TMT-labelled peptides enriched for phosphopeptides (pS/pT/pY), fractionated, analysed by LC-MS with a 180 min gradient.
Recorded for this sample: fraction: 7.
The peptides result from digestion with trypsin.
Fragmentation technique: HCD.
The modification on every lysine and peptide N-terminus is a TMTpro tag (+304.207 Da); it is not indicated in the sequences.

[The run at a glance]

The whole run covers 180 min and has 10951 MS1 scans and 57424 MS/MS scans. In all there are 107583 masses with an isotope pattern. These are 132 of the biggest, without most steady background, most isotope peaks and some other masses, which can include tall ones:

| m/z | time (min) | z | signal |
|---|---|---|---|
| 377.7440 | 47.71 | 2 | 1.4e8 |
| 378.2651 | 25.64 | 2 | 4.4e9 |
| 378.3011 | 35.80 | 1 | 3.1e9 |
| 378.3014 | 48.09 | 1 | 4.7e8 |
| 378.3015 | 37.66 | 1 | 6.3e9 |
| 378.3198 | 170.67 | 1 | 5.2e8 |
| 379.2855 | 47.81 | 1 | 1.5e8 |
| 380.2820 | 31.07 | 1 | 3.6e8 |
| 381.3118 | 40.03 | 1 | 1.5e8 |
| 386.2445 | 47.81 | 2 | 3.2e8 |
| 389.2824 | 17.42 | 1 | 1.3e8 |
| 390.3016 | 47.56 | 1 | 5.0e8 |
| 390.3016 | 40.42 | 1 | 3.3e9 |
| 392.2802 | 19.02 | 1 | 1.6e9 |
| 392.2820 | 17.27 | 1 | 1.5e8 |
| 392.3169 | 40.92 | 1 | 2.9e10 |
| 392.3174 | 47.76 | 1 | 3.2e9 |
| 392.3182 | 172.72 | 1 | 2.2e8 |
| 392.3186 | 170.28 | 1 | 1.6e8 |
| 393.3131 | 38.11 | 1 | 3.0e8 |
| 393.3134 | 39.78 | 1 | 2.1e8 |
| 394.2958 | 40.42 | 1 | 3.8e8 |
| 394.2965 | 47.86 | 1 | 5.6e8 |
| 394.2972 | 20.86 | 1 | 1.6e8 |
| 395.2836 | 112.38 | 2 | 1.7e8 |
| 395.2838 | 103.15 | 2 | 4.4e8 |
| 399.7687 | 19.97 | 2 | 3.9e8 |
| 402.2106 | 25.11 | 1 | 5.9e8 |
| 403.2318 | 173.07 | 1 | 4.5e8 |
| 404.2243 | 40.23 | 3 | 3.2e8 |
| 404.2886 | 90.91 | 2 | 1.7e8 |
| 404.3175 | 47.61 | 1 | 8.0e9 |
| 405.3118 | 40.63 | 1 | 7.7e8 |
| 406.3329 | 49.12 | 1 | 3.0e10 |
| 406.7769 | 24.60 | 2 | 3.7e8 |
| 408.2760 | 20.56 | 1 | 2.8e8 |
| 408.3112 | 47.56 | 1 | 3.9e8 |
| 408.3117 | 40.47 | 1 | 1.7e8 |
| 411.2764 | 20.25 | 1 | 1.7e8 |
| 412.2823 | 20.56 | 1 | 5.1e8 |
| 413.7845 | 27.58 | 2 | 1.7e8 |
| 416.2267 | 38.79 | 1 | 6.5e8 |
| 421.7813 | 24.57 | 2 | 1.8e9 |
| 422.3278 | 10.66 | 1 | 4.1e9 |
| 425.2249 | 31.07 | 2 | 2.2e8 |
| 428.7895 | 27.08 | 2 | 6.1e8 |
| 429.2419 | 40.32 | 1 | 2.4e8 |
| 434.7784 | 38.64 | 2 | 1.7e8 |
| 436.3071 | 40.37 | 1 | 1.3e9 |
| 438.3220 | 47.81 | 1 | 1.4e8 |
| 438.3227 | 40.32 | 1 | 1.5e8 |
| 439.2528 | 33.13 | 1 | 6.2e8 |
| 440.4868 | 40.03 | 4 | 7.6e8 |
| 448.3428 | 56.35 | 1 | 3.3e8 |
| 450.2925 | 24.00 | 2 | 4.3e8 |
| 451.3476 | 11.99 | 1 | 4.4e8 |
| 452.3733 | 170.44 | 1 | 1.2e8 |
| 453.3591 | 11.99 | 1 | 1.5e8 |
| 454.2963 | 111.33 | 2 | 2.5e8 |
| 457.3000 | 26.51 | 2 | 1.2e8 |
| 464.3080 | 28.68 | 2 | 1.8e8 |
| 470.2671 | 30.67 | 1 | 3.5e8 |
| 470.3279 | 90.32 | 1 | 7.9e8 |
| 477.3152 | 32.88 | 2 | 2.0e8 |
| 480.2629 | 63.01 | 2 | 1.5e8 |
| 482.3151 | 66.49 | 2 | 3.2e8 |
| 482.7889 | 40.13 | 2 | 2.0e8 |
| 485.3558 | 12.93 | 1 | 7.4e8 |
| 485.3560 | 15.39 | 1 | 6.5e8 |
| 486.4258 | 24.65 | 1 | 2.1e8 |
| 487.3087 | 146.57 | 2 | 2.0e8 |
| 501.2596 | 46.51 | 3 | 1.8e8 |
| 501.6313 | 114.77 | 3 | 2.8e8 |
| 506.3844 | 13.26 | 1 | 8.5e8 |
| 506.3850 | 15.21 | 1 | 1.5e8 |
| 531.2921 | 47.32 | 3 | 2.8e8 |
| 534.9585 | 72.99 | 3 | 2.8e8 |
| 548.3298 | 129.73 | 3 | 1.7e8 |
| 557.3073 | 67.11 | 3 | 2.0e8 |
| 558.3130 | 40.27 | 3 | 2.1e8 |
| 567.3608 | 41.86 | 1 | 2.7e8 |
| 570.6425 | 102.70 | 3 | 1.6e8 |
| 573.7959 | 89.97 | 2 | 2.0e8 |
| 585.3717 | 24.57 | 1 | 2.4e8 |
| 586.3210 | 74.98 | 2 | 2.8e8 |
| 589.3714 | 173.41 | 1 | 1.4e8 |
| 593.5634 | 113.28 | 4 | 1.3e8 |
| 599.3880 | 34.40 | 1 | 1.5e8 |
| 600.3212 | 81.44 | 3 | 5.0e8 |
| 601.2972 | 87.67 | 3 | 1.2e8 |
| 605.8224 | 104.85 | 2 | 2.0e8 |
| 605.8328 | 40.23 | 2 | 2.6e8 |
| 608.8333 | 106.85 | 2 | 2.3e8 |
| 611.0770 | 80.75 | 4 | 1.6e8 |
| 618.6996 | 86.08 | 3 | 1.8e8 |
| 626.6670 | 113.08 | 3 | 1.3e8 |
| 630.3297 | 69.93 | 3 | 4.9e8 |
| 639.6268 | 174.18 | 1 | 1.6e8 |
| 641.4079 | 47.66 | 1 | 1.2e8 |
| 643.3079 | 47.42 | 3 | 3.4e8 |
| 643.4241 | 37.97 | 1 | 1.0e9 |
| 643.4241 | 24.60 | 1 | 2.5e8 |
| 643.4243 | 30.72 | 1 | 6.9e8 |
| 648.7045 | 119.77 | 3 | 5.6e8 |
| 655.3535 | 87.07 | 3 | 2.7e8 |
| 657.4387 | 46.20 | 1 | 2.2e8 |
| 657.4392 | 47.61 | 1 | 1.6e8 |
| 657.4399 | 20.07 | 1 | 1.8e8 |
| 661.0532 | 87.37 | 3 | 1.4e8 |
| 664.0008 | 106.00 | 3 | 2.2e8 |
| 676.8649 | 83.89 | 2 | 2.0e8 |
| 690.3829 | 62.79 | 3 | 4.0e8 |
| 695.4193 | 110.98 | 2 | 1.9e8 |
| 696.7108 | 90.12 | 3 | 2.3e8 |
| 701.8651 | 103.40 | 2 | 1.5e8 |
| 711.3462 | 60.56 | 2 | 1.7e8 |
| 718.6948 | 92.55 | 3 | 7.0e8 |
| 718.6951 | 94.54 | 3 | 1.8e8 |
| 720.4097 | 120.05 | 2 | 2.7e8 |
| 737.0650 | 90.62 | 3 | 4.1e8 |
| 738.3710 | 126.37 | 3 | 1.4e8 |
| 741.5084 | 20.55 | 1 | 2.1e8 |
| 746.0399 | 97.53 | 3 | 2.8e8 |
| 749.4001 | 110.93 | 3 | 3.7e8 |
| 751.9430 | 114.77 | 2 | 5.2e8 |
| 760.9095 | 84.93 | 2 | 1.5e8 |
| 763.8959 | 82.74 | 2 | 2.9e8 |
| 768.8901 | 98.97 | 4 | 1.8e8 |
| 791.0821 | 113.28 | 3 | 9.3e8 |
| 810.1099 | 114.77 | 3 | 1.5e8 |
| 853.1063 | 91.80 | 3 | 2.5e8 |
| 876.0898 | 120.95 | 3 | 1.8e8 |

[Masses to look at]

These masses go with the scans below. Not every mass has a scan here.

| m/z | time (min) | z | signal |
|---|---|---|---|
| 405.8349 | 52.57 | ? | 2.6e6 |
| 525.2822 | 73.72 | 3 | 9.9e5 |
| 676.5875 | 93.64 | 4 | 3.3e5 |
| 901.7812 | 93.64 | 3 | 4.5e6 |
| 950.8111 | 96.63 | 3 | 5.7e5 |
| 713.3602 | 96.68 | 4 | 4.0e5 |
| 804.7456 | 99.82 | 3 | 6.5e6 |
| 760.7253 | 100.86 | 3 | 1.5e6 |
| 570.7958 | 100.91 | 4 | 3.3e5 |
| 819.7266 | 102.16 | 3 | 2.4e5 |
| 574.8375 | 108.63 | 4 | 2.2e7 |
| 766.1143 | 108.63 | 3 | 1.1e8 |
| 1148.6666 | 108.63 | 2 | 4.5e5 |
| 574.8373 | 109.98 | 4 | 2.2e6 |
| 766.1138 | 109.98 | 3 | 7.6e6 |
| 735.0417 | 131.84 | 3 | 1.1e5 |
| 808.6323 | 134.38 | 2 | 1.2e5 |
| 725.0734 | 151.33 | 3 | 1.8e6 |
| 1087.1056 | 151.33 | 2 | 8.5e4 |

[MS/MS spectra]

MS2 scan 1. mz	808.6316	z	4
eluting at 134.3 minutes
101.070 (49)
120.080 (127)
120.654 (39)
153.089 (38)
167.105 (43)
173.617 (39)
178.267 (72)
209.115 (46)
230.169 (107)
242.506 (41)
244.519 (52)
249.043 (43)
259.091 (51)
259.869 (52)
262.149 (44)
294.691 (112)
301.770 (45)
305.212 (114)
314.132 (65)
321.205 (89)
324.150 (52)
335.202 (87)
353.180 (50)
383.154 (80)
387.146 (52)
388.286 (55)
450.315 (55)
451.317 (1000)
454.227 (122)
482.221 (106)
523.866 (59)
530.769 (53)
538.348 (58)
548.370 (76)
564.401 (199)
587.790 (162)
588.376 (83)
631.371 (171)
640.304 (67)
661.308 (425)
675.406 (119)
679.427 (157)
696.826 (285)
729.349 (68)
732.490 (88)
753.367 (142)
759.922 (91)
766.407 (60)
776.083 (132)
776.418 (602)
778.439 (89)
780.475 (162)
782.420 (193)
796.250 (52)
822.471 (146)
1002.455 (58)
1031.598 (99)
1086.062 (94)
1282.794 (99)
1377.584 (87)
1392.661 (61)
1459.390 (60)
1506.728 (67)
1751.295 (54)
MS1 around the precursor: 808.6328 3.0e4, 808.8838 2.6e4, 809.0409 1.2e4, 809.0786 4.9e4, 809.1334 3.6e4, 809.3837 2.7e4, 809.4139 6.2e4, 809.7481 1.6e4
Best candidate: HNLFEDNM(+15.99)ALPSESVS(+79.97)S(+79.97)LTDLK - 25% / HNLFEDNM(+15.99)ALPSES(+79.97)VS(+79.97)SLTDLK - 20% / HNLFEDNM(+15.99)ALPS(+79.97)ES(+79.97)VSSLTDLK - 15% / HNLFEDNM(+15.99)ALPSES(+79.97)VSS(+79.97)LTDLK - 15%
Peak assignments for the first candidate:
imm. F	120.080
intact tag	305.212
PSE internal	314.132
b3 2+	335.202
y1	451.317
b6 2+	530.769
y2	564.401
b7 2+	587.790
b8 2+	661.308
y3	679.427
b9 2+	696.826
b10 2+	753.367
y4	780.475

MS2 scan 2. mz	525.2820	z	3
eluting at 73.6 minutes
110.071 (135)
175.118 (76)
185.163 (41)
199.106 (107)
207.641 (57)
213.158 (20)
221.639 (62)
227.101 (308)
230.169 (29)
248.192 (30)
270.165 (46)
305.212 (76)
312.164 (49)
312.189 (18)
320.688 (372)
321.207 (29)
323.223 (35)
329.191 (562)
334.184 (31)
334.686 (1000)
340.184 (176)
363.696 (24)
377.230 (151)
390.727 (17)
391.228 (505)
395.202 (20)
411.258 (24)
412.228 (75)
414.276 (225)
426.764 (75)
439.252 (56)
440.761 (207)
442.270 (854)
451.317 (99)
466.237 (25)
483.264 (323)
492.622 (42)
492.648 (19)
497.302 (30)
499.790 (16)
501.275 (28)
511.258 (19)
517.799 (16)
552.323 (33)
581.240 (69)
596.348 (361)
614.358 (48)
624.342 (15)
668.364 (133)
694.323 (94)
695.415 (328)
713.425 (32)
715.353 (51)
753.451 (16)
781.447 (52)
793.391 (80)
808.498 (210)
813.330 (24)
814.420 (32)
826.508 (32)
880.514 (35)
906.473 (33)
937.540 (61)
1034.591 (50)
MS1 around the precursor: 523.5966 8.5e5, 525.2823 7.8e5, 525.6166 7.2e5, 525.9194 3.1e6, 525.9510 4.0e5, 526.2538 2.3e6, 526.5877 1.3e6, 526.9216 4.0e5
Best candidate: HPEIVIAT(+79.97)PGR - 99%
Peak assignments:
imm. H	110.071
y1	175.118
IV-CO internal	185.163
PE-CO internal	199.106
IV internal	213.158
b1 2+	221.639
PE internal	227.101
b2 2+	270.165
intact tag	305.212
y3-NH3	312.164
y3	329.191
b3 2+	334.686
PEI internal	340.184
b4 2+	391.228
y4-H3PO4	412.228
a1	414.276
PEIV internal	439.252
b5 2+	440.761
b1	442.270
y5-H3PO4	483.264
precursor-H3PO4 3+	492.622
b6 2+	497.302
y10-H3PO4 2+	517.799
y5	581.240
y6-H3PO4	596.348
b3	668.364
y6	694.323
y7-H3PO4	695.415
a4	753.451
b4	781.447
y7	793.391
y8-H3PO4	808.498
b5	880.514
y8	906.473
y9-H3PO4	937.540
y10-H3PO4	1034.591

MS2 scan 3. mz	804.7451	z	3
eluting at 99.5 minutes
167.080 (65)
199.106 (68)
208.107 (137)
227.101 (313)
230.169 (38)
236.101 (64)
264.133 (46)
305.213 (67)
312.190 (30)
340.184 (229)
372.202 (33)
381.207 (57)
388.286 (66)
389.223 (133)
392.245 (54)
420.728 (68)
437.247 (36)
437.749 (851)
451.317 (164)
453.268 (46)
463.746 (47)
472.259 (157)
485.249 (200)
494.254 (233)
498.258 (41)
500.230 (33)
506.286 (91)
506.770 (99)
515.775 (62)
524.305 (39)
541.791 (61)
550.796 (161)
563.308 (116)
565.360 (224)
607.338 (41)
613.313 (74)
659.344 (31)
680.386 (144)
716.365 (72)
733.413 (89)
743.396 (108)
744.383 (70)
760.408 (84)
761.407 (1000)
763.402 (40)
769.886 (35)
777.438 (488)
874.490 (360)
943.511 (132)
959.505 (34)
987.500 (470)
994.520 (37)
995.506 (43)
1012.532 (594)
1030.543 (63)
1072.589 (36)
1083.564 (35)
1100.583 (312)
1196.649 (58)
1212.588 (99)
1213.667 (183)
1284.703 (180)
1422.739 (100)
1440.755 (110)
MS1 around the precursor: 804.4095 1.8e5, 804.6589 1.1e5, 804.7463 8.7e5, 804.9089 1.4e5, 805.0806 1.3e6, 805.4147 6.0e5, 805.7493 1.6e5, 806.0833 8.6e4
Best candidate: SNGPTPELLASS(+79.97)PPDNK - 98%
Peak assignments:
PT internal	199.106
PE internal	227.101
intact tag	305.213
PEL internal	340.184
y4 2+	389.223
b1	392.245
y5 2+	437.749
y1	451.317
PELL internal	453.268
y6-H3PO4 2+	472.259
b2	506.286
y7-H3PO4 2+	515.775
PELLA internal	524.305
b3	563.308
y2	565.360
y3	680.386
a5	733.413
b5-H2O	743.396
b5-NH3	744.383
y4-NH3	760.408
b5	761.407
y4	777.438
y5	874.490
y6-H3PO4	943.511
a7	959.505
b7	987.500
y7-H3PO4	1030.543
a8	1072.589
b8-NH3	1083.564
b8	1100.583
b9-NH3	1196.649
b9	1213.667
b10	1284.703
b12-H3PO4	1440.755

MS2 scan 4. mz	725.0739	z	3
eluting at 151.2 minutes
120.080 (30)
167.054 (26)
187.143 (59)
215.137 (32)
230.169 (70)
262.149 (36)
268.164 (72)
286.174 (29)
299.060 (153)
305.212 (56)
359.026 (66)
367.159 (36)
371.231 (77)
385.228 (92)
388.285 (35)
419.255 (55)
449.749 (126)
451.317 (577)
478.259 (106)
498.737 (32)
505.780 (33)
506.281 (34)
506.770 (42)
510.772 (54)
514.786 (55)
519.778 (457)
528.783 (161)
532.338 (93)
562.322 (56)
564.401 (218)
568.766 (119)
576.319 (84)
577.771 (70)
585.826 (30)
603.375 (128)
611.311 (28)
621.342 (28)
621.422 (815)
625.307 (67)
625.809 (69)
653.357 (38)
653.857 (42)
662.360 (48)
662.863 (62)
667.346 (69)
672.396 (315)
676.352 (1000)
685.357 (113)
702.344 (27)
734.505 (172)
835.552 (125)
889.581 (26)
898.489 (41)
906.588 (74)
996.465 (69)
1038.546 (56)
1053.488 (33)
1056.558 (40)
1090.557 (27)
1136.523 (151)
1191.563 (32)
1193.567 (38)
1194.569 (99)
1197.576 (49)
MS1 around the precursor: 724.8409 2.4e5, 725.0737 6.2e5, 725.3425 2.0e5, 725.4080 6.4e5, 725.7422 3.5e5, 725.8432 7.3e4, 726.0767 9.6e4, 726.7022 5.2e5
Best candidate: NLAS(+79.97)PEGTLATLGLK - 99%
Peak assignments:
TL-CO internal	187.143
TL internal	215.137
TLA-H2O internal	268.164
TLA internal	286.174
intact tag	305.212
b1	419.255
y1	451.317
b2	532.338
y2	564.401
b3	603.375
y3	621.422
b4-H3PO4	672.396
y4	734.505
y5	835.552
b6-H3PO4	898.489
y6	906.588
b6	996.465
b7	1053.488
b8-H3PO4	1056.558
b8-H2O	1136.523

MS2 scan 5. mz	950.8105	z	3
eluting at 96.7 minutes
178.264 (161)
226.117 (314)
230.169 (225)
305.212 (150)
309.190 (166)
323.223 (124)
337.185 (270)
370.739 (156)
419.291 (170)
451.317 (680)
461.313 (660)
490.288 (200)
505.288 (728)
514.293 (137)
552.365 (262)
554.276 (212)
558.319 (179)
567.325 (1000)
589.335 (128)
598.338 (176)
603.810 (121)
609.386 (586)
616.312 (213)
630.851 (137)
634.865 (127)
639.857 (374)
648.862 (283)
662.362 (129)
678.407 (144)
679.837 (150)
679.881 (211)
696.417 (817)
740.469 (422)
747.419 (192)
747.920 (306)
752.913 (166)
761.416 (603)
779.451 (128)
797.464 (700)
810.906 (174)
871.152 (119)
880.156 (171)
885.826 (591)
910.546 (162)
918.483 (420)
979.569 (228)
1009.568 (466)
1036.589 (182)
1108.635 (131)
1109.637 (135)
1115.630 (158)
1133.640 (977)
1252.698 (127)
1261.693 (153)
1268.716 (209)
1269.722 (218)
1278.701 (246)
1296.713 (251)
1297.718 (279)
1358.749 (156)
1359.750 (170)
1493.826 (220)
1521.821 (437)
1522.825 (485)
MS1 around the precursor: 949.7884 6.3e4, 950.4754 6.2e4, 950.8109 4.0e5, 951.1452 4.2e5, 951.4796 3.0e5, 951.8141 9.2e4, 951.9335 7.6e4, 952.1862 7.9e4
Best candidate: RPLS(+79.97)GPDVSTPQPGS(+79.97)LTSGTK - 95%
Peak assignments:
PQ internal	226.117
intact tag	305.212
b4-H3PO4 2+	370.739
y1	451.317
b1	461.313
y7-H3PO4 2+	490.288
b7-H3PO4 2+	505.288
y2	552.365
b7 2+	554.276
y9-H3PO4 2+	567.325
b9-H3PO4 2+	598.338
b8 2+	603.810
y3	609.386
y9 2+	616.312
b10-H3PO4 2+	648.862
y4-H2O	678.407
y11-H3PO4 2+	679.881
y4	696.417
b4-H3PO4	740.469
b12-H3PO4 2+	761.416
y5-H2O	779.451
y5	797.464
y6	910.546
y7-H3PO4	979.569
b7-H3PO4	1009.568
y8-H3PO4	1036.589
b8-H3PO4	1108.635
b8-H3PO4 isotope	1109.637
y9-H3PO4	1133.640
y10-H3PO4	1261.693
b10-H3PO4	1296.713
b10-H3PO4 isotope	1297.718
y11-H3PO4	1358.749
y11-H3PO4 isotope	1359.750
b12-H3PO4	1521.821
b12-H3PO4 isotope	1522.825

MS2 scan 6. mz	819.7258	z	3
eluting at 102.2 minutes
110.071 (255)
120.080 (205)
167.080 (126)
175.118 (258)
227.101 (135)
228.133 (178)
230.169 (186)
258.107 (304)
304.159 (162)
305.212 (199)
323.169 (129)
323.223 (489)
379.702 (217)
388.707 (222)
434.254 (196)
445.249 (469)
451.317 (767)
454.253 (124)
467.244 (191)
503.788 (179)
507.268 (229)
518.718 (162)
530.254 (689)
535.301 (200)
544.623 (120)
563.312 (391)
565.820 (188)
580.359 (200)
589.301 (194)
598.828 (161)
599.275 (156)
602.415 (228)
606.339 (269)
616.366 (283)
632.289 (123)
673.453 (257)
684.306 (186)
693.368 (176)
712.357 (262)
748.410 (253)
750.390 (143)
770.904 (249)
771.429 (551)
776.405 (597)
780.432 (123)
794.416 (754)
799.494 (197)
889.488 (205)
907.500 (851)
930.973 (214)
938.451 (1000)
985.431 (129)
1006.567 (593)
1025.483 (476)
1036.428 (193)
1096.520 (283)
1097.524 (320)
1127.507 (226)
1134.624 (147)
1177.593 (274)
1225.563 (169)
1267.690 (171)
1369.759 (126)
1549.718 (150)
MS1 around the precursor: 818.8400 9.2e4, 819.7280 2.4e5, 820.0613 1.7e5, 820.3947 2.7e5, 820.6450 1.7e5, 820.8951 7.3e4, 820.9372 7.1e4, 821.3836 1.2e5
Best candidate: ETASTLVQEASPELS(+79.97)PEER - 99%
Peak assignments:
y1	175.118
PE internal	227.101
VQ internal	228.133
QE internal	258.107
y2	304.159
intact tag	305.212
b1	434.254
y8 2+	518.718
y4	530.254
b2	535.301
y5-H3PO4	599.275
b3	606.339
b4	693.368
y6-H3PO4	712.357
b5-H2O	776.405
b5	794.416
b6-H2O	889.488
b6	907.500
y8-H3PO4	938.451
b7	1006.567
y9-H3PO4	1025.483
y8	1036.428
y10-H3PO4	1096.520
y10-H3PO4 isotope	1097.524
b8	1134.624
y11-H3PO4	1225.563

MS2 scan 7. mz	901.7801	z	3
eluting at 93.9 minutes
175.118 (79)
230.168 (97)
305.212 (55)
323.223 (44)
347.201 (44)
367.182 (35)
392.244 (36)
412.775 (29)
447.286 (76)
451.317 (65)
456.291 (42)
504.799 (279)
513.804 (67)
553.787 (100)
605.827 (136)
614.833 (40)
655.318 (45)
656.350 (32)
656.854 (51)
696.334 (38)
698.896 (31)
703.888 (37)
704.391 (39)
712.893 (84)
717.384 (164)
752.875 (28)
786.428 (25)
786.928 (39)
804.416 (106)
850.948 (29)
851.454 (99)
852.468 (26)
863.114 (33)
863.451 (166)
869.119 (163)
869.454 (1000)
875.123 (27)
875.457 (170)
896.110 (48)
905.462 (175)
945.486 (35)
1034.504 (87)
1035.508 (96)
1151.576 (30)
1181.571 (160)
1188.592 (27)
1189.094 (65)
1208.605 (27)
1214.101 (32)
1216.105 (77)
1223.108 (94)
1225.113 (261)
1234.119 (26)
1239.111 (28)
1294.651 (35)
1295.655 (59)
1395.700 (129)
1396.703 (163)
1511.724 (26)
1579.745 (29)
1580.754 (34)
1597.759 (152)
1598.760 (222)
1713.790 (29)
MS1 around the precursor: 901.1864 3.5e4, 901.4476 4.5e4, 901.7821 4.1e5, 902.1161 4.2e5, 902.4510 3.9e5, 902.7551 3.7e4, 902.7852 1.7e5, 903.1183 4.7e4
Best candidate: SKS(+79.97)DSDTLFETSPSSVATR - 85% / S(+79.97)KSDSDTLFETSPSSVATR - 10% / SKSDS(+79.97)DTLFETSPSSVATR - 5%
Peak assignments for the first candidate:
y1	175.118
intact tag	305.212
y3	347.201
b1	392.244
b2 2+	412.775
b3-H3PO4 2+	447.286
b4-H3PO4 2+	504.799
b4 2+	553.787
b6-H3PO4 2+	605.827
b7-H3PO4 2+	656.350
b7-H3PO4 2+ isotope	656.854
b7-H2O 2+	696.334
b8-H3PO4 2+	712.893
y7	717.384
b8-H2O 2+	752.875
b9-H3PO4 2+	786.428
b9-H3PO4 2+ isotope	786.928
y8	804.416
b10-H3PO4 2+	850.948
precursor-H3PO4 3+	869.119
precursor-NH3 3+	896.110
y9	905.462
y10	1034.504
y10 isotope	1035.508
y11	1181.571
y12	1294.651
y13	1395.700
y13 isotope	1396.703
y15-H2O	1579.745
y15-H2O isotope	1580.754
y15	1597.759
y15 isotope	1598.760

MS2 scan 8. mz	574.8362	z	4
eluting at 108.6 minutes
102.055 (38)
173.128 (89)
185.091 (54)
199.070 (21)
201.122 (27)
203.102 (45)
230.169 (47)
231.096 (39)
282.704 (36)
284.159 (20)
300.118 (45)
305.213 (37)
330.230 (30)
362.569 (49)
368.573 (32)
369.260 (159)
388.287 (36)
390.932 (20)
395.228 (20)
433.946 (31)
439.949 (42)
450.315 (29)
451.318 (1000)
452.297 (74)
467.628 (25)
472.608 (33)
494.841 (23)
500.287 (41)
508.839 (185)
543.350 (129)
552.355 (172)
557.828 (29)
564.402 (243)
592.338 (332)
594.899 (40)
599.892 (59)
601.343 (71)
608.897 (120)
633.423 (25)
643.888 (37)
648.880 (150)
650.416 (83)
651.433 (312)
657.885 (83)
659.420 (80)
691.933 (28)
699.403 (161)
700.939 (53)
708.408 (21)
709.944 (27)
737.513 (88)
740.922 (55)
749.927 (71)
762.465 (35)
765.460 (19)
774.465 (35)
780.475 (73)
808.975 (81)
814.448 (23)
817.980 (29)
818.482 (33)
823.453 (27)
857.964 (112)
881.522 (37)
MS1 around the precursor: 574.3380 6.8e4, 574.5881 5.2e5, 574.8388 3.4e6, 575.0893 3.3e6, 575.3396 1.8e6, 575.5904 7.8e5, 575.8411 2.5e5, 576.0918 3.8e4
Best candidate: KPS(+79.97)ISITTESLK - 98%
Peak assignments:
imm. E	102.055
IS-CO internal	173.128
TT-H2O internal	185.091
IS internal	201.122
TT internal	203.102
TE internal	231.096
y2 2+	282.704
intact tag	305.213
b1 2+	369.260
y1	451.318
b3-H3PO4 2+	452.297
b4-H3PO4 2+	508.839
b5-H3PO4 2+	552.355
b4 2+	557.828
y2	564.402
b5-H2O 2+	592.338
b5 2+	601.343
b6-H3PO4 2+	608.897
y3-H2O	633.423
b6-H2O 2+	648.880
y3	651.433
b6 2+	657.885
b7-H3PO4 2+	659.420
b7-H2O 2+	699.403
b7 2+	708.408
b8-H3PO4 2+	709.944
b1	737.513
b8-H2O 2+	749.927
y4-H2O	762.465
b9-H3PO4 2+	774.465
y4	780.475
b9-H2O 2+	814.448
b10-H3PO4 2+	817.980
b10-H3PO4 2+ isotope	818.482
b9 2+	823.453
b10-H2O 2+	857.964
y5	881.522

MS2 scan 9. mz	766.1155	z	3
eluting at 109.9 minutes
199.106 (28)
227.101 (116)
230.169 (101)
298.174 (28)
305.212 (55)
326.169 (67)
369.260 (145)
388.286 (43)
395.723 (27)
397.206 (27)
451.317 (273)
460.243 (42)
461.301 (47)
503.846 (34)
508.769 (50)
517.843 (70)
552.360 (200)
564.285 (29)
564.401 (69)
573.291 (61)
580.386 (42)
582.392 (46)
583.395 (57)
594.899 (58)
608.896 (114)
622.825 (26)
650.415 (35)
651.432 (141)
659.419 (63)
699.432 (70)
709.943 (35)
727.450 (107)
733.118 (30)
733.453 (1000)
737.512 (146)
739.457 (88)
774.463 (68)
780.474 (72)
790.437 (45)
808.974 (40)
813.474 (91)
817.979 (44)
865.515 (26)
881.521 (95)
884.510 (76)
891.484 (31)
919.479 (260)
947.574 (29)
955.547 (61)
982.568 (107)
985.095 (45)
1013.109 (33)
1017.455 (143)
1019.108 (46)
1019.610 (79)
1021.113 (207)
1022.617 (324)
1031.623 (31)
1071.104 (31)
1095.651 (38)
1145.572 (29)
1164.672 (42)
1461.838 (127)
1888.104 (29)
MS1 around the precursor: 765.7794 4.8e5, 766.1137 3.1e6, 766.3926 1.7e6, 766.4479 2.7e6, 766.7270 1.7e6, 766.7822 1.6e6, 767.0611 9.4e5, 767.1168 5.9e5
Same neutral mass as scan 8, at another charge. A modification may sit on another residue here, which would move the fragments between the two sites. Shared peaks include that scan's b1, b1 2+, y1, y2, y3, y4 and y5.
Best candidate: KPSIS(+79.97)ITTESLK - 99%
Peak assignments:
PSI internal	298.174
intact tag	305.212
b1 2+	369.260
y1	451.317
b3 2+	461.301
b4 2+	517.843
y2	564.401
b6-H3PO4 2+	608.896
y8-H2O 2+	622.825
y3	651.432
b7-H3PO4 2+	659.419
b8-H3PO4 2+	709.943
precursor-H3PO4 3+	733.453
b1	737.512
b9-H3PO4 2+	774.463
y4	780.474
b10-H3PO4 2+	817.979
y5	881.521
y6	982.568
y7	1095.651
y8-H3PO4	1164.672
y11-H3PO4	1461.838

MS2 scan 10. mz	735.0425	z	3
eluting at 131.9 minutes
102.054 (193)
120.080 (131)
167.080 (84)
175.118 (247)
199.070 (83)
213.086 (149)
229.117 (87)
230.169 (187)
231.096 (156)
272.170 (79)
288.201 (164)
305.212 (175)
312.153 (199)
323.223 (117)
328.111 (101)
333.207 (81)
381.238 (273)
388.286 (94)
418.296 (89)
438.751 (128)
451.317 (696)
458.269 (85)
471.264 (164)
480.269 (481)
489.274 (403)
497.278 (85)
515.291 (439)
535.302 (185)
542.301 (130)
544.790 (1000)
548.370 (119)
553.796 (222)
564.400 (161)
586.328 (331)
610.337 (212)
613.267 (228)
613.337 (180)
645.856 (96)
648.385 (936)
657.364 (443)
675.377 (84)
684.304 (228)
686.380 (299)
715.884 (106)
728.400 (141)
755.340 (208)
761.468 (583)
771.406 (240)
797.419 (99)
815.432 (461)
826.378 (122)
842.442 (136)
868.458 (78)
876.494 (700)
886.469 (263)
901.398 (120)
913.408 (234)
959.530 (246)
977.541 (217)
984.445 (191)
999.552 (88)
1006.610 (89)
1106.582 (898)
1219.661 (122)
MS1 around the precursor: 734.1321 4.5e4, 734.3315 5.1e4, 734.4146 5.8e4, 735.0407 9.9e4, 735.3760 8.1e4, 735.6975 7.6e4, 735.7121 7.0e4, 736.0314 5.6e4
Best candidate: ETLLDTELASAAAGTS(+79.97)LR - 85% / ETLLDTELASAAAGT(+79.97)SLR - 15%
Peak assignments for the first candidate:
imm. E	102.054
y1	175.118
TE-H2O internal	213.086
LD internal	229.117
TE internal	231.096
y2	288.201
intact tag	305.212
y4-H3PO4	458.269
y5-H3PO4	515.291
b2	535.302
y6-H3PO4	586.328
y5	613.267
b3	648.385
y7-H3PO4	657.364
y6	684.304
y8-H3PO4	728.400
y7	755.340
b4	761.468
y9-H3PO4	815.432
y8	826.378
b5	876.494
y10-H3PO4	886.469
y9	913.408
b6-H2O	959.530
b6	977.541
y10	984.445
y11-H3PO4	999.552
b7	1106.582
b8	1219.661

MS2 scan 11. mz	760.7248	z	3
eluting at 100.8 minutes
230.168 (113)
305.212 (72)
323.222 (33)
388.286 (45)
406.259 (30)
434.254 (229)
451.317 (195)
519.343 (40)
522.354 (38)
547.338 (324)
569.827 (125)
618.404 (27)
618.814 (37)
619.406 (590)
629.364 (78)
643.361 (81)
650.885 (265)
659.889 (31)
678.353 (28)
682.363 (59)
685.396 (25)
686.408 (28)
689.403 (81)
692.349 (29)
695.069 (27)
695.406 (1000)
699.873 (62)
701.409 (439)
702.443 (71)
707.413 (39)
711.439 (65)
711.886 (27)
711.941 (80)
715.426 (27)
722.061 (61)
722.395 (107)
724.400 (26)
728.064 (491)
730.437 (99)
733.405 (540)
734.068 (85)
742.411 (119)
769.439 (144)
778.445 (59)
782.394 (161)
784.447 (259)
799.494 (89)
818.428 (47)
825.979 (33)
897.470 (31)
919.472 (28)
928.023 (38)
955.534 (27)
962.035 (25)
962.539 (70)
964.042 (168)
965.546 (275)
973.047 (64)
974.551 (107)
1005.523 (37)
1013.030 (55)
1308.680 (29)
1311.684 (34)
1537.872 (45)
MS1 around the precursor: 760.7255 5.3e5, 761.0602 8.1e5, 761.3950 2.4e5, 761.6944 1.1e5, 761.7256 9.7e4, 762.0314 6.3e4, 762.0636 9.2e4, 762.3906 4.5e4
Best candidate: EIPAS(+79.97)PTRFPT(+79.97)PAK - 99%
Peak assignments:
intact tag	305.212
a1	406.259
b1	434.254
y1	451.317
a2	519.343
y2	522.354
b2	547.338
b8-H3PO4 2+	569.827
b8 2+	618.814
y3	619.406
b9-H3PO4 2+	643.361
y9-H3PO4 2+	650.885
b9 2+	692.349
y9 2+	699.873
y4-H3PO4	702.443
b4	715.426
precursor-H3PO4 3+	728.064
b11-H3PO4 2+	782.394
b5-H3PO4	784.447
y5-H3PO4	799.494
y12-H3PO4 2+	818.428
y5	897.470

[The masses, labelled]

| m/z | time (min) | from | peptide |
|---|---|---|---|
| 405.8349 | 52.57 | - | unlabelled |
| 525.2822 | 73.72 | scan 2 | HPEIVIAT(+79.97)PGR |
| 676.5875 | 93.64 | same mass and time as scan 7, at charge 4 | SKS(+79.97)DSDTLFETSPSSVATR (site uncertain) |
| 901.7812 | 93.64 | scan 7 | SKS(+79.97)DSDTLFETSPSSVATR (site uncertain) |
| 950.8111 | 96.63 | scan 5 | RPLS(+79.97)GPDVSTPQPGS(+79.97)LTSGTK |
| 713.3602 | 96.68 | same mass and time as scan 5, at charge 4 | RPLS(+79.97)GPDVSTPQPGS(+79.97)LTSGTK |
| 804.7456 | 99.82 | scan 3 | SNGPTPELLASS(+79.97)PPDNK |
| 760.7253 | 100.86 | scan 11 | EIPAS(+79.97)PTRFPT(+79.97)PAK |
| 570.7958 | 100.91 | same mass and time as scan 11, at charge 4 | EIPAS(+79.97)PTRFPT(+79.97)PAK |
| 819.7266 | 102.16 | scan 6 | ETASTLVQEASPELS(+79.97)PEER |
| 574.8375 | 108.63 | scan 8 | KPS(+79.97)ISITTESLK |
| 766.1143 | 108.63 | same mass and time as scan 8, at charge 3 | KPS(+79.97)ISITTESLK |
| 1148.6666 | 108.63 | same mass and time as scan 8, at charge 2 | KPS(+79.97)ISITTESLK |
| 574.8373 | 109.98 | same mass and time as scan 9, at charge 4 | KPSIS(+79.97)ITTESLK |
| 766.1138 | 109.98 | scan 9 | KPSIS(+79.97)ITTESLK |
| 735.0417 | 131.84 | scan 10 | ETLLDTELASAAAGTS(+79.97)LR (site uncertain) |
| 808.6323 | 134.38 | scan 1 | HNLFEDNM(+15.99)ALPSESVS(+79.97)S(+79.97)LTDLK (only a guess) |
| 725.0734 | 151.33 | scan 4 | NLAS(+79.97)PEGTLATLGLK |
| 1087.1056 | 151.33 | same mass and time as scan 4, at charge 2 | NLAS(+79.97)PEGTLATLGLK |